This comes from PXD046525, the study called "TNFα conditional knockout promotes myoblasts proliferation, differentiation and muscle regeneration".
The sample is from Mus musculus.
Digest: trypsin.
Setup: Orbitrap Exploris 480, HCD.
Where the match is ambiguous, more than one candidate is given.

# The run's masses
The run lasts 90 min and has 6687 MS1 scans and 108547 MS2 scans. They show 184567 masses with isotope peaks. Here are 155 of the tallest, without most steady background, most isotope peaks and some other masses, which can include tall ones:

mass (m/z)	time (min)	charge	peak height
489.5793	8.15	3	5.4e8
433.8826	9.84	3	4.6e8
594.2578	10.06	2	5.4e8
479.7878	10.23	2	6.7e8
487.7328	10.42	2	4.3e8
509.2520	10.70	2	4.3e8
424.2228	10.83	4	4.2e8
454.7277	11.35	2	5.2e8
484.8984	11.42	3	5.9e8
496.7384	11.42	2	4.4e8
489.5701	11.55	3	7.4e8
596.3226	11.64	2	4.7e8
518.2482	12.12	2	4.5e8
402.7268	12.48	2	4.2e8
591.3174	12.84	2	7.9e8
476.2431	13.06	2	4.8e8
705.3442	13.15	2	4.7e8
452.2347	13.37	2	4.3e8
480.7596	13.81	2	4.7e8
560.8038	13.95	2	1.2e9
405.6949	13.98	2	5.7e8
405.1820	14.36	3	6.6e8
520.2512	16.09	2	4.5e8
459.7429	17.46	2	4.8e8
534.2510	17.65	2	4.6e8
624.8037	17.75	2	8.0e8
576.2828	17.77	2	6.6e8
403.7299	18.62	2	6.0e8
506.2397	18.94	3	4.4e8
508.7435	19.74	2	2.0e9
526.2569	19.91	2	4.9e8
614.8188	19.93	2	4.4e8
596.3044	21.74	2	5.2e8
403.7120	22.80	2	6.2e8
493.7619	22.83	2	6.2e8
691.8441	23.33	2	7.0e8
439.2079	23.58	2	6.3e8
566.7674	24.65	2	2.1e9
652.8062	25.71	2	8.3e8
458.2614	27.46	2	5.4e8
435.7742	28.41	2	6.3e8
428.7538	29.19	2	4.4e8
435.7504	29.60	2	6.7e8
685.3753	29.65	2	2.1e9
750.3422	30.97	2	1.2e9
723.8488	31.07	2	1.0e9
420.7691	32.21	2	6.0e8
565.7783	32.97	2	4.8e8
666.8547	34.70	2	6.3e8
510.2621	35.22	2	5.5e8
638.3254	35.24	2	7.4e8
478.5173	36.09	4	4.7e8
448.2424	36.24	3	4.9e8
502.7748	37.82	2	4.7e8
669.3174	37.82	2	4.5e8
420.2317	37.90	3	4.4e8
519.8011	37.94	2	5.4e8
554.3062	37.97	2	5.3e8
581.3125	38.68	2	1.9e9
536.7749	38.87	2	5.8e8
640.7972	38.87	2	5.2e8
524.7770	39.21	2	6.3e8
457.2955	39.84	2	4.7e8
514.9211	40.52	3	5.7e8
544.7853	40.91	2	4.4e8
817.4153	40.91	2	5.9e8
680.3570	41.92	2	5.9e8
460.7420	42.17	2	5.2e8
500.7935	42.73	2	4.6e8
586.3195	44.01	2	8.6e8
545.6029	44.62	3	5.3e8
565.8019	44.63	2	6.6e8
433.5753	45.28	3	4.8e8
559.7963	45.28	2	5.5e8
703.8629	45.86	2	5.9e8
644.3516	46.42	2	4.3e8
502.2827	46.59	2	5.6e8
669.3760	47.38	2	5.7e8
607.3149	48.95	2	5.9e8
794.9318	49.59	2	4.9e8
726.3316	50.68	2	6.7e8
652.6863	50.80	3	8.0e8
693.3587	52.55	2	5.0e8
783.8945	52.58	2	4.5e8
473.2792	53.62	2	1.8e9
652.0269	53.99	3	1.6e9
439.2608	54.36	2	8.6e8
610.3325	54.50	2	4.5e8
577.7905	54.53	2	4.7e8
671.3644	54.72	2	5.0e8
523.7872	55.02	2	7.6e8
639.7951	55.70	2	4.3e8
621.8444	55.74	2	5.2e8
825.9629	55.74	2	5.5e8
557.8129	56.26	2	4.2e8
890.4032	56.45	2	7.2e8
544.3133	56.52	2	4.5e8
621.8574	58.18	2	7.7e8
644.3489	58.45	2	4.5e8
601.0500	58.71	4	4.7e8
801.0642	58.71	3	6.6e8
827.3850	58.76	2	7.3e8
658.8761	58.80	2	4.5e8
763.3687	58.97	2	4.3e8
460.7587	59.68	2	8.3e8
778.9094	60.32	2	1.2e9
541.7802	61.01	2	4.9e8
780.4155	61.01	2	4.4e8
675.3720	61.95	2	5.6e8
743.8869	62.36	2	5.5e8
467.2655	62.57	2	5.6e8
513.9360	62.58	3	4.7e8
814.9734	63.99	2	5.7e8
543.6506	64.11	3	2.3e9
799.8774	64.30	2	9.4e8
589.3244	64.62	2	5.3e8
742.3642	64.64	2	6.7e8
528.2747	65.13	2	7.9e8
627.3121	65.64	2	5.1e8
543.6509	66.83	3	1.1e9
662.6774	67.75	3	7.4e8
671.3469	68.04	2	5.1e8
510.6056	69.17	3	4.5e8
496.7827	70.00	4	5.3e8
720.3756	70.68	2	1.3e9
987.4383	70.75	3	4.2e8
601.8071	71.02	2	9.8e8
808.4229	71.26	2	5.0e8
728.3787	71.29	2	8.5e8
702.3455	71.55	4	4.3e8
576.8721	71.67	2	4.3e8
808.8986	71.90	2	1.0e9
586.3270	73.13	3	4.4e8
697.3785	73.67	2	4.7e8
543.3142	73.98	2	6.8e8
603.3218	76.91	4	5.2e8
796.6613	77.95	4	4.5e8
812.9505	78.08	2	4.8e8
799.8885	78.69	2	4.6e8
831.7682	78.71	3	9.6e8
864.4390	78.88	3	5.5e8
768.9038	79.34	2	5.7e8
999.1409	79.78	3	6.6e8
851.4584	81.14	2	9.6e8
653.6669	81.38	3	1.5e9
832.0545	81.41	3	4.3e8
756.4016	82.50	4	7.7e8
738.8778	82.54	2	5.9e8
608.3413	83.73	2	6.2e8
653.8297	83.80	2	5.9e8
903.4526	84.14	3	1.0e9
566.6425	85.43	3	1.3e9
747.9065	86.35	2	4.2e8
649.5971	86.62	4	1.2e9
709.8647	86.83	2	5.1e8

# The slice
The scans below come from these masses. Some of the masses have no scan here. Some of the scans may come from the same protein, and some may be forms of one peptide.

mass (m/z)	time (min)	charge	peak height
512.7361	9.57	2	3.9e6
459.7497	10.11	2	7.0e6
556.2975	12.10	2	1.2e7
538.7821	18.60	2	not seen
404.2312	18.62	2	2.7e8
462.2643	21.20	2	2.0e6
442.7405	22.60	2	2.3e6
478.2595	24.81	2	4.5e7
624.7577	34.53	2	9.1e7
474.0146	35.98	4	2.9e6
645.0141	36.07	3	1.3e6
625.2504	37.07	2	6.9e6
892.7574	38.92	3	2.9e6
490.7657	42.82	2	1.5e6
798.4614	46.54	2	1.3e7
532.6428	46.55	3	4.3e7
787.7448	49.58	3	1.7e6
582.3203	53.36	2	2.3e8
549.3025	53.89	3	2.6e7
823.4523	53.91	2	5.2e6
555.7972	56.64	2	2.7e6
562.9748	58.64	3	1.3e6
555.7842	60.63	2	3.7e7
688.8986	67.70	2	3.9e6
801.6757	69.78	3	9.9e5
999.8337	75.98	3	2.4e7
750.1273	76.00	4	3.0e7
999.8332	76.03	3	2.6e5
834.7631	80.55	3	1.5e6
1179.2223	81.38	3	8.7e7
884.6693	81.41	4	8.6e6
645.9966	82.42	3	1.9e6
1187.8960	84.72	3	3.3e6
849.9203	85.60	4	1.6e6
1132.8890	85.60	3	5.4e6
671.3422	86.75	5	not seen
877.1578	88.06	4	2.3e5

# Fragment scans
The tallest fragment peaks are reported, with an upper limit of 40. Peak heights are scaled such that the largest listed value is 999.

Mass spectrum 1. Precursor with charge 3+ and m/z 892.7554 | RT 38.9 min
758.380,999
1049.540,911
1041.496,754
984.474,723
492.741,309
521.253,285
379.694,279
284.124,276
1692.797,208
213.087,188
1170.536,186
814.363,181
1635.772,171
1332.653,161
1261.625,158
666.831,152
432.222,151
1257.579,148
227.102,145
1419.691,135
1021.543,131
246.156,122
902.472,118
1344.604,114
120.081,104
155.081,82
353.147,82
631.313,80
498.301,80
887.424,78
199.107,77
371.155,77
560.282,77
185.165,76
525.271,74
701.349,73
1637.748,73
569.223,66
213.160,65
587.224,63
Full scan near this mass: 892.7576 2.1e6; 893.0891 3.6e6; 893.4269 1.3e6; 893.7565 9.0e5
Matched peaks: 246.16 is y2, 432.22 is y4, 560.28 is y5, 758.38 is y7, 379.69 is y7^2, 887.42 is y8, 984.47 is y9, 492.74 is y9^2, 1041.50 is y10, 521.25 is y10^2, 1170.54 is y11, 1257.58 is y12, 1344.60 is y13, 814.36 is y16^2, 213.16 is b2, 498.30 is b4, 902.47 is b8, 1049.54 is b9, 525.27 is b9^2, 1261.63 is b11, 631.31 is b11^2, 1332.65 is b12, 666.83 is b12^2, 1419.69 is b13, 1635.77 is b15, 1692.80 is b16, 701.35 is b13-H2O^2, 185.17 is a2, 1021.54 is a9, 155.08 is int(GP), 199.11 is int(PT), 213.09 is int(PD), 227.10 is int(PE), 284.12 is int(PDA), 371.16 is int(PDAS), 120.08 is F immonium
Call: IVERPYSGFPDASSEGPEPTQGEAR
Estimated confidence: 0.99

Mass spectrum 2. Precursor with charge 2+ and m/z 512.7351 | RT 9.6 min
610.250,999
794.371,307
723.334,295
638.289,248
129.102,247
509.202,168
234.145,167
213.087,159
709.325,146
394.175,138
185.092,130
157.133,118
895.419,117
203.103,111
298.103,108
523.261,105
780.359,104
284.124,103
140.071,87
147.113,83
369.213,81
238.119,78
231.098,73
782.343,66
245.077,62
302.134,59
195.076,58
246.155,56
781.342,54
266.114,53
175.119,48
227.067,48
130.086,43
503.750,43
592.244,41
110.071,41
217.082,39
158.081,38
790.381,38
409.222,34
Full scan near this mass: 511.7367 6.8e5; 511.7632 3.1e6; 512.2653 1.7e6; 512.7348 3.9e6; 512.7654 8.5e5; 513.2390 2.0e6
Matched peaks: 147.11 is y1, 234.15 is y2, 394.18 is y3, 509.20 is y4, 610.25 is y5, 723.33 is y6, 794.37 is y7, 895.42 is y8, 231.10 is b2, 302.13 is b3, 129.10 is y1-H2O, 130.09 is y1-NH3, 592.24 is y5-H2O, 213.09 is b2-H2O, 284.12 is b3-H2O, 203.10 is a2, 217.08 is int(TD)
Call: ETAITDC[Carbamidomethyl]SK
Estimated confidence: 0.99

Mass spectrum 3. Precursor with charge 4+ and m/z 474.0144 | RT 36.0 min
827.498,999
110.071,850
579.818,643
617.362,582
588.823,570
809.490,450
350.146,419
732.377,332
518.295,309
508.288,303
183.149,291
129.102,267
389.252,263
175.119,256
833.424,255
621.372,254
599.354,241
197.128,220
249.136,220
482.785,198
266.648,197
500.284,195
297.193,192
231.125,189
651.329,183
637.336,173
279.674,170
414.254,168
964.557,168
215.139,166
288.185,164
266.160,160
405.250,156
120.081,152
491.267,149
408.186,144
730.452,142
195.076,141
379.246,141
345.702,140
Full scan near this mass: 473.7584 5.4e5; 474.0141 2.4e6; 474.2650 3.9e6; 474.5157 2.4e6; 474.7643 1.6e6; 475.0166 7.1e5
Matched peaks: 175.12 is y1, 389.25 is y3, 518.30 is y4, 617.36 is y5, 730.45 is y6, 827.50 is y7, 414.25 is y7^2, 964.56 is y8, 482.79 is y8^2, 579.82 is y10^2, 266.16 is b2, 379.25 is b3, 508.29 is b4, 621.37 is b5, 500.28 is y4-H2O, 599.35 is y5-H2O, 809.49 is y7-H2O, 405.25 is y7-H2O^2, 249.14 is b2-NH3, 491.27 is b4-NH3, 195.08 is int(PD[Dehydrated]), 197.13 is int(TL-H2O), 215.14 is int(TL), 110.07 is H immonium
Call: KHLEINPD[Dehydrated]HPIVETLR
Estimated confidence: 0.85

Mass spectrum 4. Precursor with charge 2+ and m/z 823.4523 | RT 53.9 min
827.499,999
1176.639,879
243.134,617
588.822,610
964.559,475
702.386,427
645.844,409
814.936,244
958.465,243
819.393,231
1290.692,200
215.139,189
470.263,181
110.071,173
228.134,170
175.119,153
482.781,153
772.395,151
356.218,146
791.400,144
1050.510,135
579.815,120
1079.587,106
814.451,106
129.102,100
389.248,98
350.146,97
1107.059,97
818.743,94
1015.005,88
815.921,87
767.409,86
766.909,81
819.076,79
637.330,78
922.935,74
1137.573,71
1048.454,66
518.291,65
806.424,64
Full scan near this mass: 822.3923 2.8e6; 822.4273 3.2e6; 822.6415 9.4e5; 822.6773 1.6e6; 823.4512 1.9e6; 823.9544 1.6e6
Against scan 3, the neutral mass is about 247.14 Da lighter. Shared peaks include scan 3's y1, y3, y4, y7, y8 and y8^2.
Matched peaks: 175.12 is y1, 389.25 is y3, 518.29 is y4, 827.50 is y7, 964.56 is y8, 482.78 is y8^2, 1079.59 is y9, 1176.64 is y10, 588.82 is y10^2, 1290.69 is y11, 645.84 is y11^2, 702.39 is y12^2, 766.91 is y13^2, 243.13 is b2, 356.22 is b3, 470.26 is b4, 819.39 is b7, 579.82 is y10-H2O^2, 637.33 is y11-NH3^2, 215.14 is a2, 791.40 is a7, 814.45 is prec-H2O^2, 814.94 is prec-NH3^2, 228.13 is int(IN), 350.15 is int(PDH), 110.07 is H immonium, 767.41 is y13^2 isotope
Call: LEINPDHPIVETLR
Estimated confidence: 0.99

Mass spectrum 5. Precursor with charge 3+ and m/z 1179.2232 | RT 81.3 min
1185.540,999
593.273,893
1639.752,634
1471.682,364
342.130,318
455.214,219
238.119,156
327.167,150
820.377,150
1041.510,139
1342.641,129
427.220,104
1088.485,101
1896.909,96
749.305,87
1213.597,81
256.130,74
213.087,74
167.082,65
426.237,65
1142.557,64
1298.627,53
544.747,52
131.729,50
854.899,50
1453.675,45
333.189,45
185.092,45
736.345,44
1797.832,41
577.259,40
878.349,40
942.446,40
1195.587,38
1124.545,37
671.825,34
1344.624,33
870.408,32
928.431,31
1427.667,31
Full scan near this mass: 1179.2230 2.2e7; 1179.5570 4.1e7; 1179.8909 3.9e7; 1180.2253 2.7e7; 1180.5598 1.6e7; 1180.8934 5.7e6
Matched peaks: 333.19 is y3, 577.26 is y5, 749.31 is y7, 878.35 is y8, 1088.49 is y10, 544.75 is y10^2, 1185.54 is y11, 593.27 is y11^2, 1298.63 is y12, 1427.67 is y13, 1639.75 is y15, 820.38 is y15^2, 942.45 is b9, 1041.51 is b10, 1142.56 is b11, 1213.60 is b12, 1342.64 is b13, 1471.68 is b14, 1797.83 is b18, 1896.91 is b19, 1124.55 is b11-H2O, 1195.59 is b12-H2O, 1453.68 is b14-H2O, 167.08 is int(PS-H2O), 185.09 is int(PS), 213.09 is int(PD), 238.12 is int(PSA-H2O), 256.13 is int(PSA), 327.17 is int(PSAA), 342.13 is int(PDE), 426.24 is int(PSAAV), 455.21 is int(PDEI)
Call: LGLGIDEDEVTAEEPSAAVPDEIPPLEGDEDASR
Estimated confidence: 0.90

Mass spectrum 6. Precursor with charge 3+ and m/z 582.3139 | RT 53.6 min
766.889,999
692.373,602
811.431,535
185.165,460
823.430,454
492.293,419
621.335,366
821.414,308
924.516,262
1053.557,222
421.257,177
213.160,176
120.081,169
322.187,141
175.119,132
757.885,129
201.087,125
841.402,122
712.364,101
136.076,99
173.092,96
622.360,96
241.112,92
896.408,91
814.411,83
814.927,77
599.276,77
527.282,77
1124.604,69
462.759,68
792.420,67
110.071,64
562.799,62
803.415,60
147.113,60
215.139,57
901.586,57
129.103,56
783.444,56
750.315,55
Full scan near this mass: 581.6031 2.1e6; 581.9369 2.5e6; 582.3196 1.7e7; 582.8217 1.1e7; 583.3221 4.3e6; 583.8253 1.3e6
Matched peaks: 175.12 is y1, 322.19 is y2, 421.26 is y3, 492.29 is y4, 621.34 is y5, 692.37 is y6, 821.41 is y7, 766.89 is y13^2, 823.43 is y14^2, 213.16 is b2, 811.43 is b7, 924.52 is b8, 462.76 is b8^2, 1053.56 is b9, 527.28 is b9^2, 1124.60 is b10, 562.80 is b10^2, 757.89 is y13-H2O^2, 185.17 is a2, 173.09 is int(EA-CO), 201.09 is int(EA), 120.08 is F immonium
Call: VLSRPEELEAEAVFR
Estimated confidence: 0.99

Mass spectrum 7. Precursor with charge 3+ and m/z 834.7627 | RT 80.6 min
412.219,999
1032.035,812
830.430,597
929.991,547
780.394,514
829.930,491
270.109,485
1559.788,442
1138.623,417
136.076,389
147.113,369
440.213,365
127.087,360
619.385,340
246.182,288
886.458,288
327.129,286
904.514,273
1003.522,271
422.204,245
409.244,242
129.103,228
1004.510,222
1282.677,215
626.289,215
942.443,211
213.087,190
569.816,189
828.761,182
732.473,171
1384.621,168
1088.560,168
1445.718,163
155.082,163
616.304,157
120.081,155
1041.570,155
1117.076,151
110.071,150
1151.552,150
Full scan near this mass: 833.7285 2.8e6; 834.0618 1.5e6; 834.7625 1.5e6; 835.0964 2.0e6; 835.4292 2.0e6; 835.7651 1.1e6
Matched peaks: 147.11 is y1, 246.18 is y2, 409.24 is y3, 619.39 is y5, 732.47 is y6, 904.51 is y8, 1041.57 is y9, 1138.62 is y10, 569.82 is y10^2, 1282.68 is y12, 1559.79 is y15, 780.39 is y15^2, 829.93 is y16^2, 929.99 is y18^2, 1003.52 is y19^2, 1032.04 is y20^2, 1088.56 is y21^2, 1117.08 is y22^2, 155.08 is b2, 270.11 is b3, 327.13 is b4, 440.21 is b5, 942.44 is b20^2, 129.10 is y1-H2O, 422.20 is b5-H2O, 626.29 is b7-H2O, 127.09 is a2, 412.22 is a5, 828.76 is prec-H2O^3, 213.09 is int(PD), 110.07 is H immonium, 120.08 is F immonium, 136.08 is Y immonium, 830.43 is y16^2 isotope
Call: GPDGLGFSIVGGYGSPHGDLPIYVK
Estimated confidence: 0.99

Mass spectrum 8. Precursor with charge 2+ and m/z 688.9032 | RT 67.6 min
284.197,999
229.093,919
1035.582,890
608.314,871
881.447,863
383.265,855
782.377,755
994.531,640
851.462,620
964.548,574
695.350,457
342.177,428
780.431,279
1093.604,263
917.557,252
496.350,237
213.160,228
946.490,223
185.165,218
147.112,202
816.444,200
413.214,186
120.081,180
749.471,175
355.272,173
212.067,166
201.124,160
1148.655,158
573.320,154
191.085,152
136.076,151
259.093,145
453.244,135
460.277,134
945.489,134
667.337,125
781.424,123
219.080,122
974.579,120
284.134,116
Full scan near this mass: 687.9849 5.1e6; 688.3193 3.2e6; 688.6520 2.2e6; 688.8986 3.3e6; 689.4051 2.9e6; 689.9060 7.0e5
Matched peaks: 284.13 is y2, 608.31 is y6, 695.35 is y7, 782.38 is y8, 881.45 is y9, 994.53 is y10, 1093.60 is y11, 284.20 is b3, 383.27 is b4, 496.35 is b5, 355.27 is a4, 185.17 is int(IV-CO), 213.16 is int(IV), 453.24 is int(PGGLQ)
Call: GLIVIVSSPGGLQH
Estimated confidence: 0.90

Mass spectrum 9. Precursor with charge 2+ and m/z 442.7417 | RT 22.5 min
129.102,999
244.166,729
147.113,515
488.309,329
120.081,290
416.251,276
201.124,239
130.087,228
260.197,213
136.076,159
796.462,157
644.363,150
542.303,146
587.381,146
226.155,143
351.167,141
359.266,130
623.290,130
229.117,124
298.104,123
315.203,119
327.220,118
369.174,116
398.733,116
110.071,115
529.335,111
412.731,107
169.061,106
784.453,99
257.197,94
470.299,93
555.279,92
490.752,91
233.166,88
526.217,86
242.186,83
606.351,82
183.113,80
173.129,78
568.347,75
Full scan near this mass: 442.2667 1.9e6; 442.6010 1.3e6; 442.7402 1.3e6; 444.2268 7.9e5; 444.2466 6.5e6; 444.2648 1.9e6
Matched peaks: 147.11 is y1, 260.20 is y2, 359.27 is y3, 488.31 is y4, 587.38 is y5, 298.10 is b3, 526.22 is b5, 129.10 is y1-H2O, 130.09 is y1-NH3, 242.19 is y2-H2O, 470.30 is y4-H2O, 169.06 is b2-H2O
Call: EGE[Dehydrated]VEVLK
Estimated confidence: 0.50
Competing matches: E[Dehydrated]GEVEVLK, probability 0.40
Positional isomers that this scan does not fully resolve.

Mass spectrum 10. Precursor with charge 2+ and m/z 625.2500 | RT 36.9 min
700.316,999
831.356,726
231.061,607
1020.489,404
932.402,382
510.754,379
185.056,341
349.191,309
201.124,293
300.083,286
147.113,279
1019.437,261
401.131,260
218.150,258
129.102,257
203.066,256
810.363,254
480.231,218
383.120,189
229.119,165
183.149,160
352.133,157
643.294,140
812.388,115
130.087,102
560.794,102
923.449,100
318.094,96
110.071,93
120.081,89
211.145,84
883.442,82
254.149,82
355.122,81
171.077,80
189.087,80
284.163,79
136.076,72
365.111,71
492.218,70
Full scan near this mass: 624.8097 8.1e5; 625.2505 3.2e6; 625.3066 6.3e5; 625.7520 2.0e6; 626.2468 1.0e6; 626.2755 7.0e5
Matched peaks: 147.11 is y1, 218.15 is y2, 349.19 is y3, 480.23 is y4, 643.29 is y5, 700.32 is y6, 831.36 is y7, 932.40 is y8, 1019.44 is y9, 231.06 is b2, 318.09 is b3, 129.10 is y1-H2O, 130.09 is y1-NH3, 201.12 is y2-NH3, 300.08 is b3-H2O, 401.13 is b4-H2O, 203.07 is a2, 171.08 is int(ST-H2O), 189.09 is int(ST), 352.13 is int(MGY), 136.08 is Y immonium
Call: DN[Deamidated]STMGYMMAK
Estimated confidence: 0.95

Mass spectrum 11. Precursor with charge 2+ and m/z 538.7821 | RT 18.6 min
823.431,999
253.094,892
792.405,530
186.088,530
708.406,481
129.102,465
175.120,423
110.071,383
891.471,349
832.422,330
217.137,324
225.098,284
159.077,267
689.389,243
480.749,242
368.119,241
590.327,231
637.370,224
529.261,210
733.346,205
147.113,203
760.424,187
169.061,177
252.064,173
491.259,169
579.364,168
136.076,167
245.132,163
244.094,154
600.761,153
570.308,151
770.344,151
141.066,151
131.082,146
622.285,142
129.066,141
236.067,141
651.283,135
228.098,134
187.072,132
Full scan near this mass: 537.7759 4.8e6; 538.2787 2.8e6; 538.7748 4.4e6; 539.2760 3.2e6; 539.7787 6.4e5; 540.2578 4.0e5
Matched peaks: 175.12 is y1, 491.26 is y5, 590.33 is y6, 689.39 is y7, 792.41 is y8, 891.47 is y9, 186.09 is b2, 169.06 is b2-NH3
Call: GQVCVVTGASR
Estimated confidence: 0.99

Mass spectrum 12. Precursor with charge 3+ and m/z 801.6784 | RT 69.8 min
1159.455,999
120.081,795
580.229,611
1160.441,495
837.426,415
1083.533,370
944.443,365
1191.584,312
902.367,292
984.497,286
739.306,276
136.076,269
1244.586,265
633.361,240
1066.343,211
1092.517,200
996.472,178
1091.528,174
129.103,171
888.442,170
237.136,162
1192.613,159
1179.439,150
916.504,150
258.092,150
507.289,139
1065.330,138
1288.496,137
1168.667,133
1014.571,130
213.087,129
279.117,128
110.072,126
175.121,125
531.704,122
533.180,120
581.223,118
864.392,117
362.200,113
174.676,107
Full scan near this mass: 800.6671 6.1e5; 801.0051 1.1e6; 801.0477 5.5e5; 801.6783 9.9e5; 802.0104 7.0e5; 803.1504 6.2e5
Matched peaks: 175.12 is y1, 739.31 is y6, 902.37 is y7, 531.70 is y8^2, 1159.46 is y9, 580.23 is y9^2, 1288.50 is y10, 362.20 is b6^2, 837.43 is b7, 984.50 is b8, 1244.59 is b10, 258.09 is int(PC[Carbamidomethyl]), 279.12 is int(FM), 110.07 is H immonium, 120.08 is F immonium, 136.08 is Y immonium
Call: HPEIFVNFMEPC[Carbamidomethyl]YSSC[Carbamidomethyl]TER
Estimated confidence: 0.99

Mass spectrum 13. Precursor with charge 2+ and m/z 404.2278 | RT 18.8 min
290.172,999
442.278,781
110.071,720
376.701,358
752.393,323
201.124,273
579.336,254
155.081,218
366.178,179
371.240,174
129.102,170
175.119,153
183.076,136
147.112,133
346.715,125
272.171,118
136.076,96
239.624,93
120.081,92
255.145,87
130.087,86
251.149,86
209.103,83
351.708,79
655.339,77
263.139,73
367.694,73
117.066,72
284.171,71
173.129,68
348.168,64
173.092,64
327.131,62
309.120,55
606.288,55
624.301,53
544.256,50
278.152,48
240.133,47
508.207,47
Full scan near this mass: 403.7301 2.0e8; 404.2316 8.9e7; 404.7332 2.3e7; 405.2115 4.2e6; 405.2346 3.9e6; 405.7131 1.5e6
Matched peaks: 175.12 is y1, 272.17 is y2, 371.24 is y3, 442.28 is y4, 579.34 is y5, 290.17 is y5^2, 346.72 is y6^2, 366.18 is b3, 255.15 is y2-NH3, 348.17 is b3-H2O, 201.12 is a2, 209.10 is int(HA), 251.15 is int(LH), 110.07 is H immonium
Call: DLHAVPR
Estimated confidence: 0.99

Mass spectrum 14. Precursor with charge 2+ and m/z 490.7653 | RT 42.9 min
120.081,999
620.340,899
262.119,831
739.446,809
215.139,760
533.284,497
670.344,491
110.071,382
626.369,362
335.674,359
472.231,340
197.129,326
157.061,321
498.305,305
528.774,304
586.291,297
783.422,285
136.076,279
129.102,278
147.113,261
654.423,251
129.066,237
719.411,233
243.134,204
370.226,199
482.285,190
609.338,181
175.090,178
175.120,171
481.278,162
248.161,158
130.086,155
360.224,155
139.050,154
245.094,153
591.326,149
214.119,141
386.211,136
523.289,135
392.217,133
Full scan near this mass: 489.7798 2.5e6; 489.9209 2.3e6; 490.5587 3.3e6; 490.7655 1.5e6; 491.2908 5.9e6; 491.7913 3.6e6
Matched peaks: 147.11 is y1, 360.22 is y4, 523.29 is y5, 620.34 is y6, 719.41 is y7, 262.12 is b2, 129.10 is y1-H2O, 130.09 is y1-NH3, 245.09 is b2-NH3, 214.12 is int(GVG), 120.08 is F immonium, 136.08 is Y immonium
Call: FNVPYGVGK
Estimated confidence: 0.99

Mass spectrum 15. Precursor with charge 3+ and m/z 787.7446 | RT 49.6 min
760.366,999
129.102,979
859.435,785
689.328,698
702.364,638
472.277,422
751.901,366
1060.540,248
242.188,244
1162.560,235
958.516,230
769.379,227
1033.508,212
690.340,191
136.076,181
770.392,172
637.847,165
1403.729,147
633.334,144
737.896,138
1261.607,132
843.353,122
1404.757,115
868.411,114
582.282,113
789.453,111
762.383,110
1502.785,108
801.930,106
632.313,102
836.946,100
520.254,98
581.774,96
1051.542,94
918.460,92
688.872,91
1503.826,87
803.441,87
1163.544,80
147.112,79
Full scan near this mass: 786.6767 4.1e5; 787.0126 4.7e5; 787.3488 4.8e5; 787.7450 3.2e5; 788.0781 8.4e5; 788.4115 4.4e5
Matched peaks: 147.11 is y1, 472.28 is y4, 632.31 is y5, 689.33 is y6, 760.37 is y7, 859.44 is y8, 958.52 is y9, 1060.54 is y20^2, 242.19 is b2, 637.85 is b12^2, 1403.73 is b13, 702.36 is b13^2, 1502.79 is b14, 751.90 is b14^2, 836.95 is b16^2, 129.10 is y1-H2O, 520.25 is int(PGDHI), 633.33 is int(PGDHIL)
Call: LKPGDHILAVDDEVVAGC[Carbamidomethyl]PVEK
Estimated confidence: 0.90

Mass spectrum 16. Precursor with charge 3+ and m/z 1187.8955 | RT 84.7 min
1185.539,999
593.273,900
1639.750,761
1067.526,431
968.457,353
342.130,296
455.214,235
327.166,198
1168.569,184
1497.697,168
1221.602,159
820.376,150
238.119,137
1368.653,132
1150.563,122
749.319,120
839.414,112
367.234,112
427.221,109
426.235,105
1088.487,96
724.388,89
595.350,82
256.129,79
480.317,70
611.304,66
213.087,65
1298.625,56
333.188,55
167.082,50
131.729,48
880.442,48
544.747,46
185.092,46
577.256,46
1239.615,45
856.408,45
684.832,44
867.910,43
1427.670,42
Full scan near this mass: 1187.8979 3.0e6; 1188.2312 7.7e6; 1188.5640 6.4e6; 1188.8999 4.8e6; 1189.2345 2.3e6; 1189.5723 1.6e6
Compared with scan 5, the neutral mass is about 26.02 Da heavier. Recurring here: scan 5's y10, y10^2, y11, y11^2, y12, y13, y15 and y15^2. Moved by the same mass: scan 5's b9 to 968.46, b10 to 1067.53, b11 to 1168.57, b12 to 1239.62, b13 to 1368.65.
Matched peaks: 333.19 is y3, 577.26 is y5, 1088.49 is y10, 544.75 is y10^2, 1185.54 is y11, 593.27 is y11^2, 1298.63 is y12, 1427.67 is y13, 1639.75 is y15, 820.38 is y15^2, 367.23 is b4, 480.32 is b5, 595.35 is b6, 724.39 is b7, 839.41 is b8, 968.46 is b9, 1067.53 is b10, 1168.57 is b11, 1239.62 is b12, 1368.65 is b13, 1497.70 is b14, 1150.56 is b11-H2O, 1221.60 is b12-H2O, 167.08 is int(PS-H2O), 185.09 is int(PS), 213.09 is int(PD), 238.12 is int(PSA-H2O), 256.13 is int(PSA), 327.17 is int(PSAA), 342.13 is int(PDE), 426.24 is int(PSAAV), 455.21 is int(PDEI)
Call: [Delta:H(2)C(2)]-LGLGIDEDEVTAEEPSAAVPDEIPPLEGDEDASR
Estimated confidence: 0.90

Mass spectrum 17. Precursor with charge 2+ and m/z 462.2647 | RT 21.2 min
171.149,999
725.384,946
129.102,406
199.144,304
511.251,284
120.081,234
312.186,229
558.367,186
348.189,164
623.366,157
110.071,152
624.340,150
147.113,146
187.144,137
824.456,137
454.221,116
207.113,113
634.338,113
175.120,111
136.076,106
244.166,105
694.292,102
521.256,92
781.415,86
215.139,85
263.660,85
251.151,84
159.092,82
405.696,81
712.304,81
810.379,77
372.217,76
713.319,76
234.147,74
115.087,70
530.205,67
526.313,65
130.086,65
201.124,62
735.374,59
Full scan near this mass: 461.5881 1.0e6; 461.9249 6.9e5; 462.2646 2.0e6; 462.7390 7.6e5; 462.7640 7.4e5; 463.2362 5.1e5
Matched peaks: 147.11 is y1, 234.15 is y2, 348.19 is y3, 511.25 is y4, 624.34 is y5, 725.38 is y6, 824.46 is y7, 199.14 is b2, 129.10 is y1-H2O, 130.09 is y1-NH3, 171.15 is a2, 187.14 is int(TL-CO), 201.12 is int(VT), 215.14 is int(TL), 136.08 is Y immonium
Call: VVTLYNSK
Estimated confidence: 0.99

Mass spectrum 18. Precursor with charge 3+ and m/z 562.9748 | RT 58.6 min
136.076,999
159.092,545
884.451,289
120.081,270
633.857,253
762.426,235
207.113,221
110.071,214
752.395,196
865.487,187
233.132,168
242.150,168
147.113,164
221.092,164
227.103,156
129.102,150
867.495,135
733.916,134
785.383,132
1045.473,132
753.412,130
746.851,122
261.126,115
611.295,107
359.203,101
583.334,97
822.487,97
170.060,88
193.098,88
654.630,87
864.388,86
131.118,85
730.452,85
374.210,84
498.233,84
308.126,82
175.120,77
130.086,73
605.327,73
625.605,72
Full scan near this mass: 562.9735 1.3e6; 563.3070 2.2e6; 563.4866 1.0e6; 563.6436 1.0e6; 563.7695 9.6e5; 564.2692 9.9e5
Matched peaks: 147.11 is y1, 867.50 is y7, 583.33 is y10^2, 633.86 is y11^2, 733.92 is y13^2, 762.43 is y14^2, 221.09 is b2, 308.13 is b3, 129.10 is y1-H2O, 130.09 is y1-NH3, 193.10 is a2, 242.15 is int(QL), 110.07 is H immonium, 136.08 is Y immonium
Call: YGSLTGQLHVIELEK
Estimated confidence: 0.99

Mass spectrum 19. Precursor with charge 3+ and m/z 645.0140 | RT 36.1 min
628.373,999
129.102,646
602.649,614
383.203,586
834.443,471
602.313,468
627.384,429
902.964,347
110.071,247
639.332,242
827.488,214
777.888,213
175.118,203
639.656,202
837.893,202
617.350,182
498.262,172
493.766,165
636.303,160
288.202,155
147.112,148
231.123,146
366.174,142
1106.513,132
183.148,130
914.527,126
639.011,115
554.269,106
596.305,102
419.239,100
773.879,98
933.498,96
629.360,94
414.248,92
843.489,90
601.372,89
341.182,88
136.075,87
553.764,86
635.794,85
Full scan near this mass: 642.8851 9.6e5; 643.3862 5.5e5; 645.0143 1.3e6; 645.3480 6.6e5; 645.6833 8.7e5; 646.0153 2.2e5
Matched peaks: 175.12 is y1, 288.20 is y2, 617.35 is y5, 827.49 is y7, 414.25 is y7^2, 777.89 is y13^2, 834.44 is y14^2, 902.96 is y15^2, 602.31 is y15^3, 1106.51 is b9, 553.76 is b9^2, 639.01 is prec-H2O^3, 639.33 is prec-NH3^3, 110.07 is H immonium, 554.27 is b9^2 isotope, 602.65 is y15^3 isotope
Call: KHLEINPDHPIVETLR, carrying a sodium ion in place of a proton (+21.982 Da) at an undetermined site
Estimated confidence: 0.40

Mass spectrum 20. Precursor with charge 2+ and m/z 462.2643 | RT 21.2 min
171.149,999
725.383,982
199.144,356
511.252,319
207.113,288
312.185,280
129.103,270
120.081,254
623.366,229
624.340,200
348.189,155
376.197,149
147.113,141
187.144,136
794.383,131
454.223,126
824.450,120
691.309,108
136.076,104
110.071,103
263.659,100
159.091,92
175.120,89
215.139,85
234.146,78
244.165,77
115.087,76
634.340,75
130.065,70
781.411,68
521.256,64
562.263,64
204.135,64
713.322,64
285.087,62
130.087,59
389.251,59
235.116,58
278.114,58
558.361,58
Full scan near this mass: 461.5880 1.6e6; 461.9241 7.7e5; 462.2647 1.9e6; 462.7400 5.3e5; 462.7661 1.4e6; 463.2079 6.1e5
Same precursor as scan 17 and at about the same time. Recurring here: scan 17's b2, y1, y2, y3, y4, y5, y6 and y7.
Matched peaks: 147.11 is y1, 234.15 is y2, 348.19 is y3, 511.25 is y4, 624.34 is y5, 725.38 is y6, 824.45 is y7, 199.14 is b2, 129.10 is y1-H2O, 130.09 is y1-NH3, 171.15 is a2, 187.14 is int(TL-CO), 215.14 is int(TL), 278.11 is int(YN), 136.08 is Y immonium
Call: VVTLYNSK
Estimated confidence: 0.99

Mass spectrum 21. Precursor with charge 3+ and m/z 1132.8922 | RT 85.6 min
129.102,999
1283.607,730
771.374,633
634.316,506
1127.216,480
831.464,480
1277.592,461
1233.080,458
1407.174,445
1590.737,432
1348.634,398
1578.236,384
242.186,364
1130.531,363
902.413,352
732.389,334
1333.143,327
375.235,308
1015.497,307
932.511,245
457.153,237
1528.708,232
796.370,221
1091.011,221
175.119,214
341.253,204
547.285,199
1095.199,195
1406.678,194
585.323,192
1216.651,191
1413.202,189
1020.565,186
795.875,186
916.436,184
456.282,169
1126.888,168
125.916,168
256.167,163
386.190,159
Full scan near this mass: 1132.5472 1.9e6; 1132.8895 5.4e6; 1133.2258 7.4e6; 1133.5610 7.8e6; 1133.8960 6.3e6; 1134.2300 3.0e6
Matched peaks: 175.12 is y1, 375.24 is y3, 547.29 is y5, 634.32 is y6, 771.37 is y7, 386.19 is y7^2, 902.41 is y8, 1015.50 is y9, 1130.53 is y10, 1277.59 is y11, 1348.63 is y12, 1590.74 is y14, 795.88 is y14^2, 916.44 is y16^2, 1091.01 is y19^2, 1233.08 is y22^2, 1283.61 is y23^2, 1333.14 is y24^2, 1406.68 is y25^2, 1528.71 is y27^2, 1578.24 is y28^2, 1095.20 is y29^3, 242.19 is b2, 341.25 is b3, 456.28 is b4, 585.32 is b5, 732.39 is b6, 831.46 is b7, 932.51 is b8, 1216.65 is b11, 1126.89 is prec-H2O^3, 1127.22 is prec-NH3^3, 796.37 is y14^2 isotope, 1407.17 is y25^2 isotope
Call: IKVDEFVTGNLSFDQINQAFDLMHSGDSIR
Estimated confidence: 0.99

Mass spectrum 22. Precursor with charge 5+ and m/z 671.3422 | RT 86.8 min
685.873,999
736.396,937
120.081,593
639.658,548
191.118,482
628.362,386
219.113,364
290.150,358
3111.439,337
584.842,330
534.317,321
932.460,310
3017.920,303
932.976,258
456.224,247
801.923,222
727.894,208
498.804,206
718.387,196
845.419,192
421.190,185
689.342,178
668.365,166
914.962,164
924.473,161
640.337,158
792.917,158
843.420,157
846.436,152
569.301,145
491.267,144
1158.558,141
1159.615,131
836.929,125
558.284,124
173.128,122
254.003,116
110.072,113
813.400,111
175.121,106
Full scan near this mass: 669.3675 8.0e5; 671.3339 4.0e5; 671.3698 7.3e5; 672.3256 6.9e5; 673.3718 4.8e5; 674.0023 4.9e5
Matched peaks: 175.12 is y1, 498.80 is y9^2, 534.32 is y10^2, 584.84 is y11^2, 628.36 is y12^2, 685.87 is y13^2, 736.40 is y14^2, 491.27 is y14^3, 801.92 is y15^2, 845.42 is y16^2, 932.46 is y18^2, 219.11 is b2, 290.15 is b3, 421.19 is b4, 727.89 is y14-NH3^2, 792.92 is y15-H2O^2, 836.93 is y16-NH3^2, 558.28 is b10-NH3^2, 191.12 is a2, 120.08 is F immonium
Call: AFAMIIDKLEEDISSSMTN[Deamidated]STAASRPPVTLR
Estimated confidence: 0.90

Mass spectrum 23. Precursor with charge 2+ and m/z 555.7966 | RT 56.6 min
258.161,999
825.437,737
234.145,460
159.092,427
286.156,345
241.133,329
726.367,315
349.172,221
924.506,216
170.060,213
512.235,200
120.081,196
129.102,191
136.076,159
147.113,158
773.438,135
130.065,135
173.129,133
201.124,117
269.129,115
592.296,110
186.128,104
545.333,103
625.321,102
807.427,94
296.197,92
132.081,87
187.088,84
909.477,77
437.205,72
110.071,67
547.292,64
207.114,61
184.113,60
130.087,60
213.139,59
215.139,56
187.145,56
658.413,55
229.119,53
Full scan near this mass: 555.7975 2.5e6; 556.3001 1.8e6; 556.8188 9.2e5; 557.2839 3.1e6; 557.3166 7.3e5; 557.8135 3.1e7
Matched peaks: 147.11 is y1, 234.15 is y2, 349.17 is y3, 512.24 is y4, 625.32 is y5, 726.37 is y6, 825.44 is y7, 924.51 is y8, 286.16 is b2, 129.10 is y1-H2O, 130.09 is y1-NH3, 807.43 is y7-H2O, 258.16 is a2, 173.13 is int(VT-CO), 187.15 is int(TL-CO), 201.12 is int(VT), 215.14 is int(TL), 136.08 is Y immonium, 159.09 is W immonium
Call: WVVTLYN[Deamidated]SK
Estimated confidence: 0.99

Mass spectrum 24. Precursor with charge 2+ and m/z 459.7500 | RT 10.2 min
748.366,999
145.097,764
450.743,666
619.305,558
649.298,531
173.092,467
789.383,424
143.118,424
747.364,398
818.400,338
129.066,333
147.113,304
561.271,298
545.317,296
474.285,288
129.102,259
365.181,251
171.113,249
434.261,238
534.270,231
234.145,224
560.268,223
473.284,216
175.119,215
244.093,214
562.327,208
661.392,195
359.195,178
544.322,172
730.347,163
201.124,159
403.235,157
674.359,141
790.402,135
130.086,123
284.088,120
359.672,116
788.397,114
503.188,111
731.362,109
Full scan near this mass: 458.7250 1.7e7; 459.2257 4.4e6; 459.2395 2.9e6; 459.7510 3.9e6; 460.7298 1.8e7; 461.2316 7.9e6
Matched peaks: 147.11 is y1, 234.15 is y2, 434.26 is y4, 661.39 is y6, 129.10 is y1-H2O, 130.09 is y1-NH3, 450.74 is prec-H2O^2
Call: QEVQSLSK
Estimated confidence: 0.99

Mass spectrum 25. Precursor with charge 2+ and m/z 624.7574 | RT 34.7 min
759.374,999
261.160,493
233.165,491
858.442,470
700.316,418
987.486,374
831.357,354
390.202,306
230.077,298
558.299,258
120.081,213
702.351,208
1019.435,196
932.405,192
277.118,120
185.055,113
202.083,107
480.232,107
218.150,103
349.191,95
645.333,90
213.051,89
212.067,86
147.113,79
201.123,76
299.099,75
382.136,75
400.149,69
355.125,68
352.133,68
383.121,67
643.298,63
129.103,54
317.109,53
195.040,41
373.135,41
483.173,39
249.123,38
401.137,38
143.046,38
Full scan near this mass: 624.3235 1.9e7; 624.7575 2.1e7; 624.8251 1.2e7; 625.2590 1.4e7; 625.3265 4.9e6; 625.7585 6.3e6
Relative to scan 10, this peptide measures about 0.99 Da lighter. Shared peaks include scan 10's y2, y3, y4, y5, y6, y7, y8 and y9. Shifted by that mass: scan 10's b2 to 230.08, b3 to 317.11.
Matched peaks: 147.11 is y1, 218.15 is y2, 349.19 is y3, 480.23 is y4, 643.30 is y5, 700.32 is y6, 831.36 is y7, 932.41 is y8, 1019.44 is y9, 230.08 is b2, 317.11 is b3, 129.10 is y1-H2O, 201.12 is y2-NH3, 212.07 is b2-H2O, 213.05 is b2-NH3, 299.10 is b3-H2O, 400.15 is b4-H2O, 202.08 is a2, 352.13 is int(MGY), 483.17 is int(MGYM)
Call: DNSTMGYMMAK
Estimated confidence: 0.99

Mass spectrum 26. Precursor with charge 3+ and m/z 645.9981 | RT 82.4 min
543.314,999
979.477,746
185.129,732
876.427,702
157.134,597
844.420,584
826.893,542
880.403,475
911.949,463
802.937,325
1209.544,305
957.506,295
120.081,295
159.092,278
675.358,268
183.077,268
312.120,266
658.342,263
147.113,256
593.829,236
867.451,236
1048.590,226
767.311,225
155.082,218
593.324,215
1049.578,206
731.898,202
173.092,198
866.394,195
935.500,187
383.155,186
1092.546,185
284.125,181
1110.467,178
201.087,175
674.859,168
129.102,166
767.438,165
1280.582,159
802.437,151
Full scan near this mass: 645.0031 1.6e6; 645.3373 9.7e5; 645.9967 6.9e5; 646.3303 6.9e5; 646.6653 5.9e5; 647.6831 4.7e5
Matched peaks: 147.11 is y1, 543.31 is y5, 658.34 is y6, 844.42 is y7, 957.51 is y8, 826.89 is y15^2, 876.43 is y16^2, 911.95 is y17^2, 185.13 is b2, 767.31 is b8, 880.40 is b9, 979.48 is b10, 1092.55 is b11, 129.10 is y1-H2O, 157.13 is a2, 284.13 is int(PDA), 159.09 is W immonium
Call: IAVGSDSDLVIWDPDALK and a sodium ion in place of a proton (+21.982 Da), position not fixed by the fragments
Estimated confidence: 0.90

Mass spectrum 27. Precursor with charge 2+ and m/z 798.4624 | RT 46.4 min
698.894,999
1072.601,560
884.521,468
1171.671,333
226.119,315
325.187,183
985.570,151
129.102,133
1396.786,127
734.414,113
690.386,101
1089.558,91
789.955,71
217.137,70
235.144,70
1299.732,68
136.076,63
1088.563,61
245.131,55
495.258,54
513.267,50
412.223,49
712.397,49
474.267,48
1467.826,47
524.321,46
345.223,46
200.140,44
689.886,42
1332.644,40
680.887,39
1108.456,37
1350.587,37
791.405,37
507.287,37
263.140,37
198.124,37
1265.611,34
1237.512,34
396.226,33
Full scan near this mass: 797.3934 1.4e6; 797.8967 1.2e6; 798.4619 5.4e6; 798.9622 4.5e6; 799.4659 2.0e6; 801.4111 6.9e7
Matched peaks: 1072.60 is y11, 1299.73 is y14, 1396.79 is y15, 698.89 is y15^2, 1467.83 is y16, 734.41 is y16^2, 200.14 is b2, 524.32 is b6, 129.10 is y1-H2O, 689.89 is y15-H2O^2, 690.39 is y15-NH3^2, 507.29 is b6-NH3, 325.19 is b8-NH3^2, 474.27 is b11-H2O^2, 789.96 is prec-NH3^2, 226.12 is int(APG), 396.23 is int(PGVAA)
Call: KAPGVAAAVAEDAGLKK
Estimated confidence: 0.85
Competing matches: KAPGAVAAVAEDAGLKK, probability 0.05
The order of two neighbouring residues is in doubt.

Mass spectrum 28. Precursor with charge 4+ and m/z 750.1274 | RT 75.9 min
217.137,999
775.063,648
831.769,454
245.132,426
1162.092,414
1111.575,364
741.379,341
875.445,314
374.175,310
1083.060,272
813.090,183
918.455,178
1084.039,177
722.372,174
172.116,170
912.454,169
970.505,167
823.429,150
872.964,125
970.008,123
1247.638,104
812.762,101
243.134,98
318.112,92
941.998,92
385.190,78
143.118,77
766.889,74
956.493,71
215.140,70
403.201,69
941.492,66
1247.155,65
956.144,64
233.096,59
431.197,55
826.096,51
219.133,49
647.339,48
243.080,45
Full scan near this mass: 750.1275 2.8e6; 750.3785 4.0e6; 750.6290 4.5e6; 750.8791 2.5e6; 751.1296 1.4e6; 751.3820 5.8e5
Matched peaks: 766.89 is y13^2, 823.43 is y14^2, 872.96 is y15^2, 941.49 is y16^2, 970.01 is y17^2, 1083.06 is y19^2, 722.37 is y19^3, 1111.58 is y20^2, 741.38 is y20^3, 1162.09 is y21^2, 775.06 is y21^3, 812.76 is y22^3, 1247.16 is y23^2, 831.77 is y23^3, 875.45 is y24^3, 918.46 is y25^3, 956.14 is y26^3, 245.13 is b2, 374.18 is b3, 217.14 is a2, 215.14 is int(IT), 243.13 is int(LE), 318.11 is int(EMG), 403.20 is int(MGIT), 431.20 is int(LEMG), 813.09 is y22^3 isotope, 942.00 is y16^2 isotope, 970.51 is y17^2 isotope
Call: MLEMGITGPEGHVLSRPEELEAEAVFR
Estimated confidence: 0.99

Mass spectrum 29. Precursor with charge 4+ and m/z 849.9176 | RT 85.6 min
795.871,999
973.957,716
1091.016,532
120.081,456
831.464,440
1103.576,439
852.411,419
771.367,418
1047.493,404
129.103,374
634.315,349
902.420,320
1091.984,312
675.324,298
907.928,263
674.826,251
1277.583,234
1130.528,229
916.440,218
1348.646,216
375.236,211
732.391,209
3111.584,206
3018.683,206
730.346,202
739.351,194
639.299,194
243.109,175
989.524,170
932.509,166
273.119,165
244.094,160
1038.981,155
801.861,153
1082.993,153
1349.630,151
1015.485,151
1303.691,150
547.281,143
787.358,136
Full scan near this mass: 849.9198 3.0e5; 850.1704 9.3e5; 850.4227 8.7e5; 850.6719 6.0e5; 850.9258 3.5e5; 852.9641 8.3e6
The same neutral mass as scan 21, in a different charge state and at about the same time. Recurring here: scan 21's y8, y9, y10, y11, y12, y14^2, y16^2 and y19^2.
Matched peaks: 375.24 is y3, 547.28 is y5, 634.32 is y6, 771.37 is y7, 902.42 is y8, 1015.49 is y9, 1130.53 is y10, 1277.58 is y11, 639.30 is y11^2, 1348.65 is y12, 674.83 is y12^2, 795.87 is y14^2, 852.41 is y15^2, 916.44 is y16^2, 973.96 is y17^2, 1047.49 is y18^2, 1091.02 is y19^2, 732.39 is b6, 831.46 is b7, 932.51 is b8, 989.52 is b9, 1103.58 is b10, 1303.69 is b12, 730.35 is y13-NH3^2, 787.36 is y14-NH3^2, 907.93 is y16-NH3^2, 1038.98 is y18-NH3^2, 243.11 is int(NQ), 244.09 is int(DQ), 273.12 is int(TGN), 120.08 is F immonium, 675.32 is y12^2 isotope
Call: IKVDEFVTGNLSFDQINQAFDLMHSGDSIR
Estimated confidence: 0.98

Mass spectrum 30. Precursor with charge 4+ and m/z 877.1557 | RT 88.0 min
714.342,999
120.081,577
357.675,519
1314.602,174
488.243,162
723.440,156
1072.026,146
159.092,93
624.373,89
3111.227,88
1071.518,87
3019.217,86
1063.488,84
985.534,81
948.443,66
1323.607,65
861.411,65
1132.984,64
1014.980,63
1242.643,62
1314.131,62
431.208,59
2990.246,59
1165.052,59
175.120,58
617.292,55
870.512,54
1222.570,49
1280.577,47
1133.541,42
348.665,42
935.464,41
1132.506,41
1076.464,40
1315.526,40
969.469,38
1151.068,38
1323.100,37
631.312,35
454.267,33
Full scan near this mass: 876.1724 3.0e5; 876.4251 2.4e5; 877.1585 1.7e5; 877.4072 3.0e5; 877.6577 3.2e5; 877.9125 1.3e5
Matched peaks: 175.12 is y1, 488.24 is y4, 617.29 is y5, 714.34 is y6, 357.68 is y6^2, 861.41 is y7, 431.21 is y7^2, 948.44 is y8, 1063.49 is y9, 1132.51 is y18^2, 454.27 is b5, 624.37 is b7, 723.44 is b8, 870.51 is b9, 985.53 is b10, 1242.64 is b12, 1014.98 is b18^2, 1071.52 is b19^2, 1323.10 is b23^2, 348.67 is y6-H2O^2, 1314.60 is b23-NH3^2, 120.08 is F immonium, 159.09 is W immonium, 1072.03 is b19^2 isotope, 1323.61 is b23^2 isotope
Call: VPVGTGLVFDEQLNDFHC[Carbamidomethyl]LWDDSFPESPER
Estimated confidence: 0.98

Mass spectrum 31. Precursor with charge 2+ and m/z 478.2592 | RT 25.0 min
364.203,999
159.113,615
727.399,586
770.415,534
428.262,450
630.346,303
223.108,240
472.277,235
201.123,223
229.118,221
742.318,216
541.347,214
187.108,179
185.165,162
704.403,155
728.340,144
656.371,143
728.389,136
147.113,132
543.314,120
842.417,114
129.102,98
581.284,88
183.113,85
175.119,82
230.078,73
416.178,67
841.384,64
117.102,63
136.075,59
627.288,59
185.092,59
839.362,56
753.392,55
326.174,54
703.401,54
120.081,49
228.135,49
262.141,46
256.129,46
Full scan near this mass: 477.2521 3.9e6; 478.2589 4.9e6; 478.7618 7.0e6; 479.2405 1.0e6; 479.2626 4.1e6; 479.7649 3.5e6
Matched peaks: 147.11 is y1, 262.14 is y2, 472.28 is y4, 543.31 is y5, 630.35 is y6, 727.40 is y7, 364.20 is y7^2, 229.12 is b2, 326.17 is b3, 129.10 is y1-H2O, 201.12 is a2, 185.09 is int(PS), 256.13 is int(PSA)
Call: IDPSAPLDK
Estimated confidence: 0.99

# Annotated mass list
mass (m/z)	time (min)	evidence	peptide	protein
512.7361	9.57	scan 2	ETAITDC[Carbamidomethyl]SK	Ttc1
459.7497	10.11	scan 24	QEVQSLSK	Dpysl3
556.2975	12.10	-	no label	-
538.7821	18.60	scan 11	GQVCVVTGASR	Dhrs1
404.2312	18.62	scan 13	DLHAVPR	Dpysl3
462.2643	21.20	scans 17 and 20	VVTLYNSK	Dhrs1
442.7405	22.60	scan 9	EGE[Dehydrated]VEVLK (site uncertain)	Cavin1
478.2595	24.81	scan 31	IDPSAPLDK	Adh5
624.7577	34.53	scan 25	DNSTMGYMMAK	Hsp90ab1
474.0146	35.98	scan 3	KHLEINPD[Dehydrated]HPIVETLR	Hsp90ab1
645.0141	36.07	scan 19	KHLEINPDHPIVETLR, carrying a sodium ion in place of a proton (+21.982 Da) at an undetermined site (only a guess)	Hsp90ab1, if the peptide is right
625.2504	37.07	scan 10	DN[Deamidated]STMGYMMAK	Hsp90ab1
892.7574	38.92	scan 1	IVERPYSGFPDASSEGPEPTQGEAR	Cavin1
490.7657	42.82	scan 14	FNVPYGVGK	Dhrs1
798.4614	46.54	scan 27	KAPGVAAAVAEDAGLKK	Dcun1d5
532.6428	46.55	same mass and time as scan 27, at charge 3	KAPGVAAAVAEDAGLKK	Dcun1d5
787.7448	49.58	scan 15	LKPGDHILAVDDEVVAGC[Carbamidomethyl]PVEK	Mpdz
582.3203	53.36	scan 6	VLSRPEELEAEAVFR	Dpysl3
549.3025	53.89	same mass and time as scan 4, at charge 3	LEINPDHPIVETLR	Hsp90ab1
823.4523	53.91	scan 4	LEINPDHPIVETLR	Hsp90ab1
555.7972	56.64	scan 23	WVVTLYN[Deamidated]SK	Dhrs1
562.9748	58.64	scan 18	YGSLTGQLHVIELEK	Mpdz
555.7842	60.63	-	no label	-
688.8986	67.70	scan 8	GLIVIVSSPGGLQH	Dhrs1
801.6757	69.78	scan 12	HPEIFVNFMEPC[Carbamidomethyl]YSSC[Carbamidomethyl]TER	Nup214
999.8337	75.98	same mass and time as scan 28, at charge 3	MLEMGITGPEGHVLSRPEELEAEAVFR	Dpysl3
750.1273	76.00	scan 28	MLEMGITGPEGHVLSRPEELEAEAVFR	Dpysl3
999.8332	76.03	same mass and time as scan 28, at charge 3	MLEMGITGPEGHVLSRPEELEAEAVFR	Dpysl3
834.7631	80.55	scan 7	GPDGLGFSIVGGYGSPHGDLPIYVK	Mpdz
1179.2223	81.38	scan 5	LGLGIDEDEVTAEEPSAAVPDEIPPLEGDEDASR	Hsp90ab1
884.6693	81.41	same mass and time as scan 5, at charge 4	LGLGIDEDEVTAEEPSAAVPDEIPPLEGDEDASR	Hsp90ab1
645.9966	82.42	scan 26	IAVGSDSDLVIWDPDALK + a sodium ion in place of a proton (+21.982 Da) (site open)	Dpysl3
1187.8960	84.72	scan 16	[Delta:H(2)C(2)]-LGLGIDEDEVTAEEPSAAVPDEIPPLEGDEDASR	Hsp90ab1
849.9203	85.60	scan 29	IKVDEFVTGNLSFDQINQAFDLMHSGDSIR	Adh5
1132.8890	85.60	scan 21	IKVDEFVTGNLSFDQINQAFDLMHSGDSIR	Adh5
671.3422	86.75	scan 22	AFAMIIDKLEEDISSSMTN[Deamidated]STAASRPPVTLR	Pcbp2
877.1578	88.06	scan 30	VPVGTGLVFDEQLNDFHC[Carbamidomethyl]LWDDSFPESPER	Hdac6

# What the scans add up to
- Scans 1 and 9: 2 peptides of Caveolae-associated protein 1 (Cavin1, O54724). These scans cover residues 8-32 and 332-339 of its 392 residues.
- Scans 3, 4, 5, 10, 16 and 25: 4 peptides of Heat shock protein HSP 90-beta (Hsp90ab1, P11499). These scans cover residues 613-639 and 686-719 of its 724 residues. Scan 19 may belong here too.
- Scans 6, 13, 24, 26 and 28: 5 peptides of Dihydropyrimidinase-related protein 3 (Dpysl3, Q62188). These scans cover residues 150-157, 212-238, 401-418 and 490-496 of its 570 residues.
- Scans 7, 15 and 18: 3 peptides of Multiple PDZ domain protein (Mpdz, Q8VBX6). These scans cover residues 1329-1343, 1511-1532 and 1978-2002 of its 2055 residues.
- Scans 8, 11, 14, 17, 20 and 23: 5 peptides of Dehydrogenase/reductase SDR family member 1 (Dhrs1, Q99L04). These scans cover residues 7-17, 144-157, 159-167 and 304-312 of its 313 residues.
- Scans 21, 29 and 31: 2 peptides of Alcohol dehydrogenase class-3 (Adh5, P28474). These scans cover residues 160-168 and 340-369 of its 374 residues.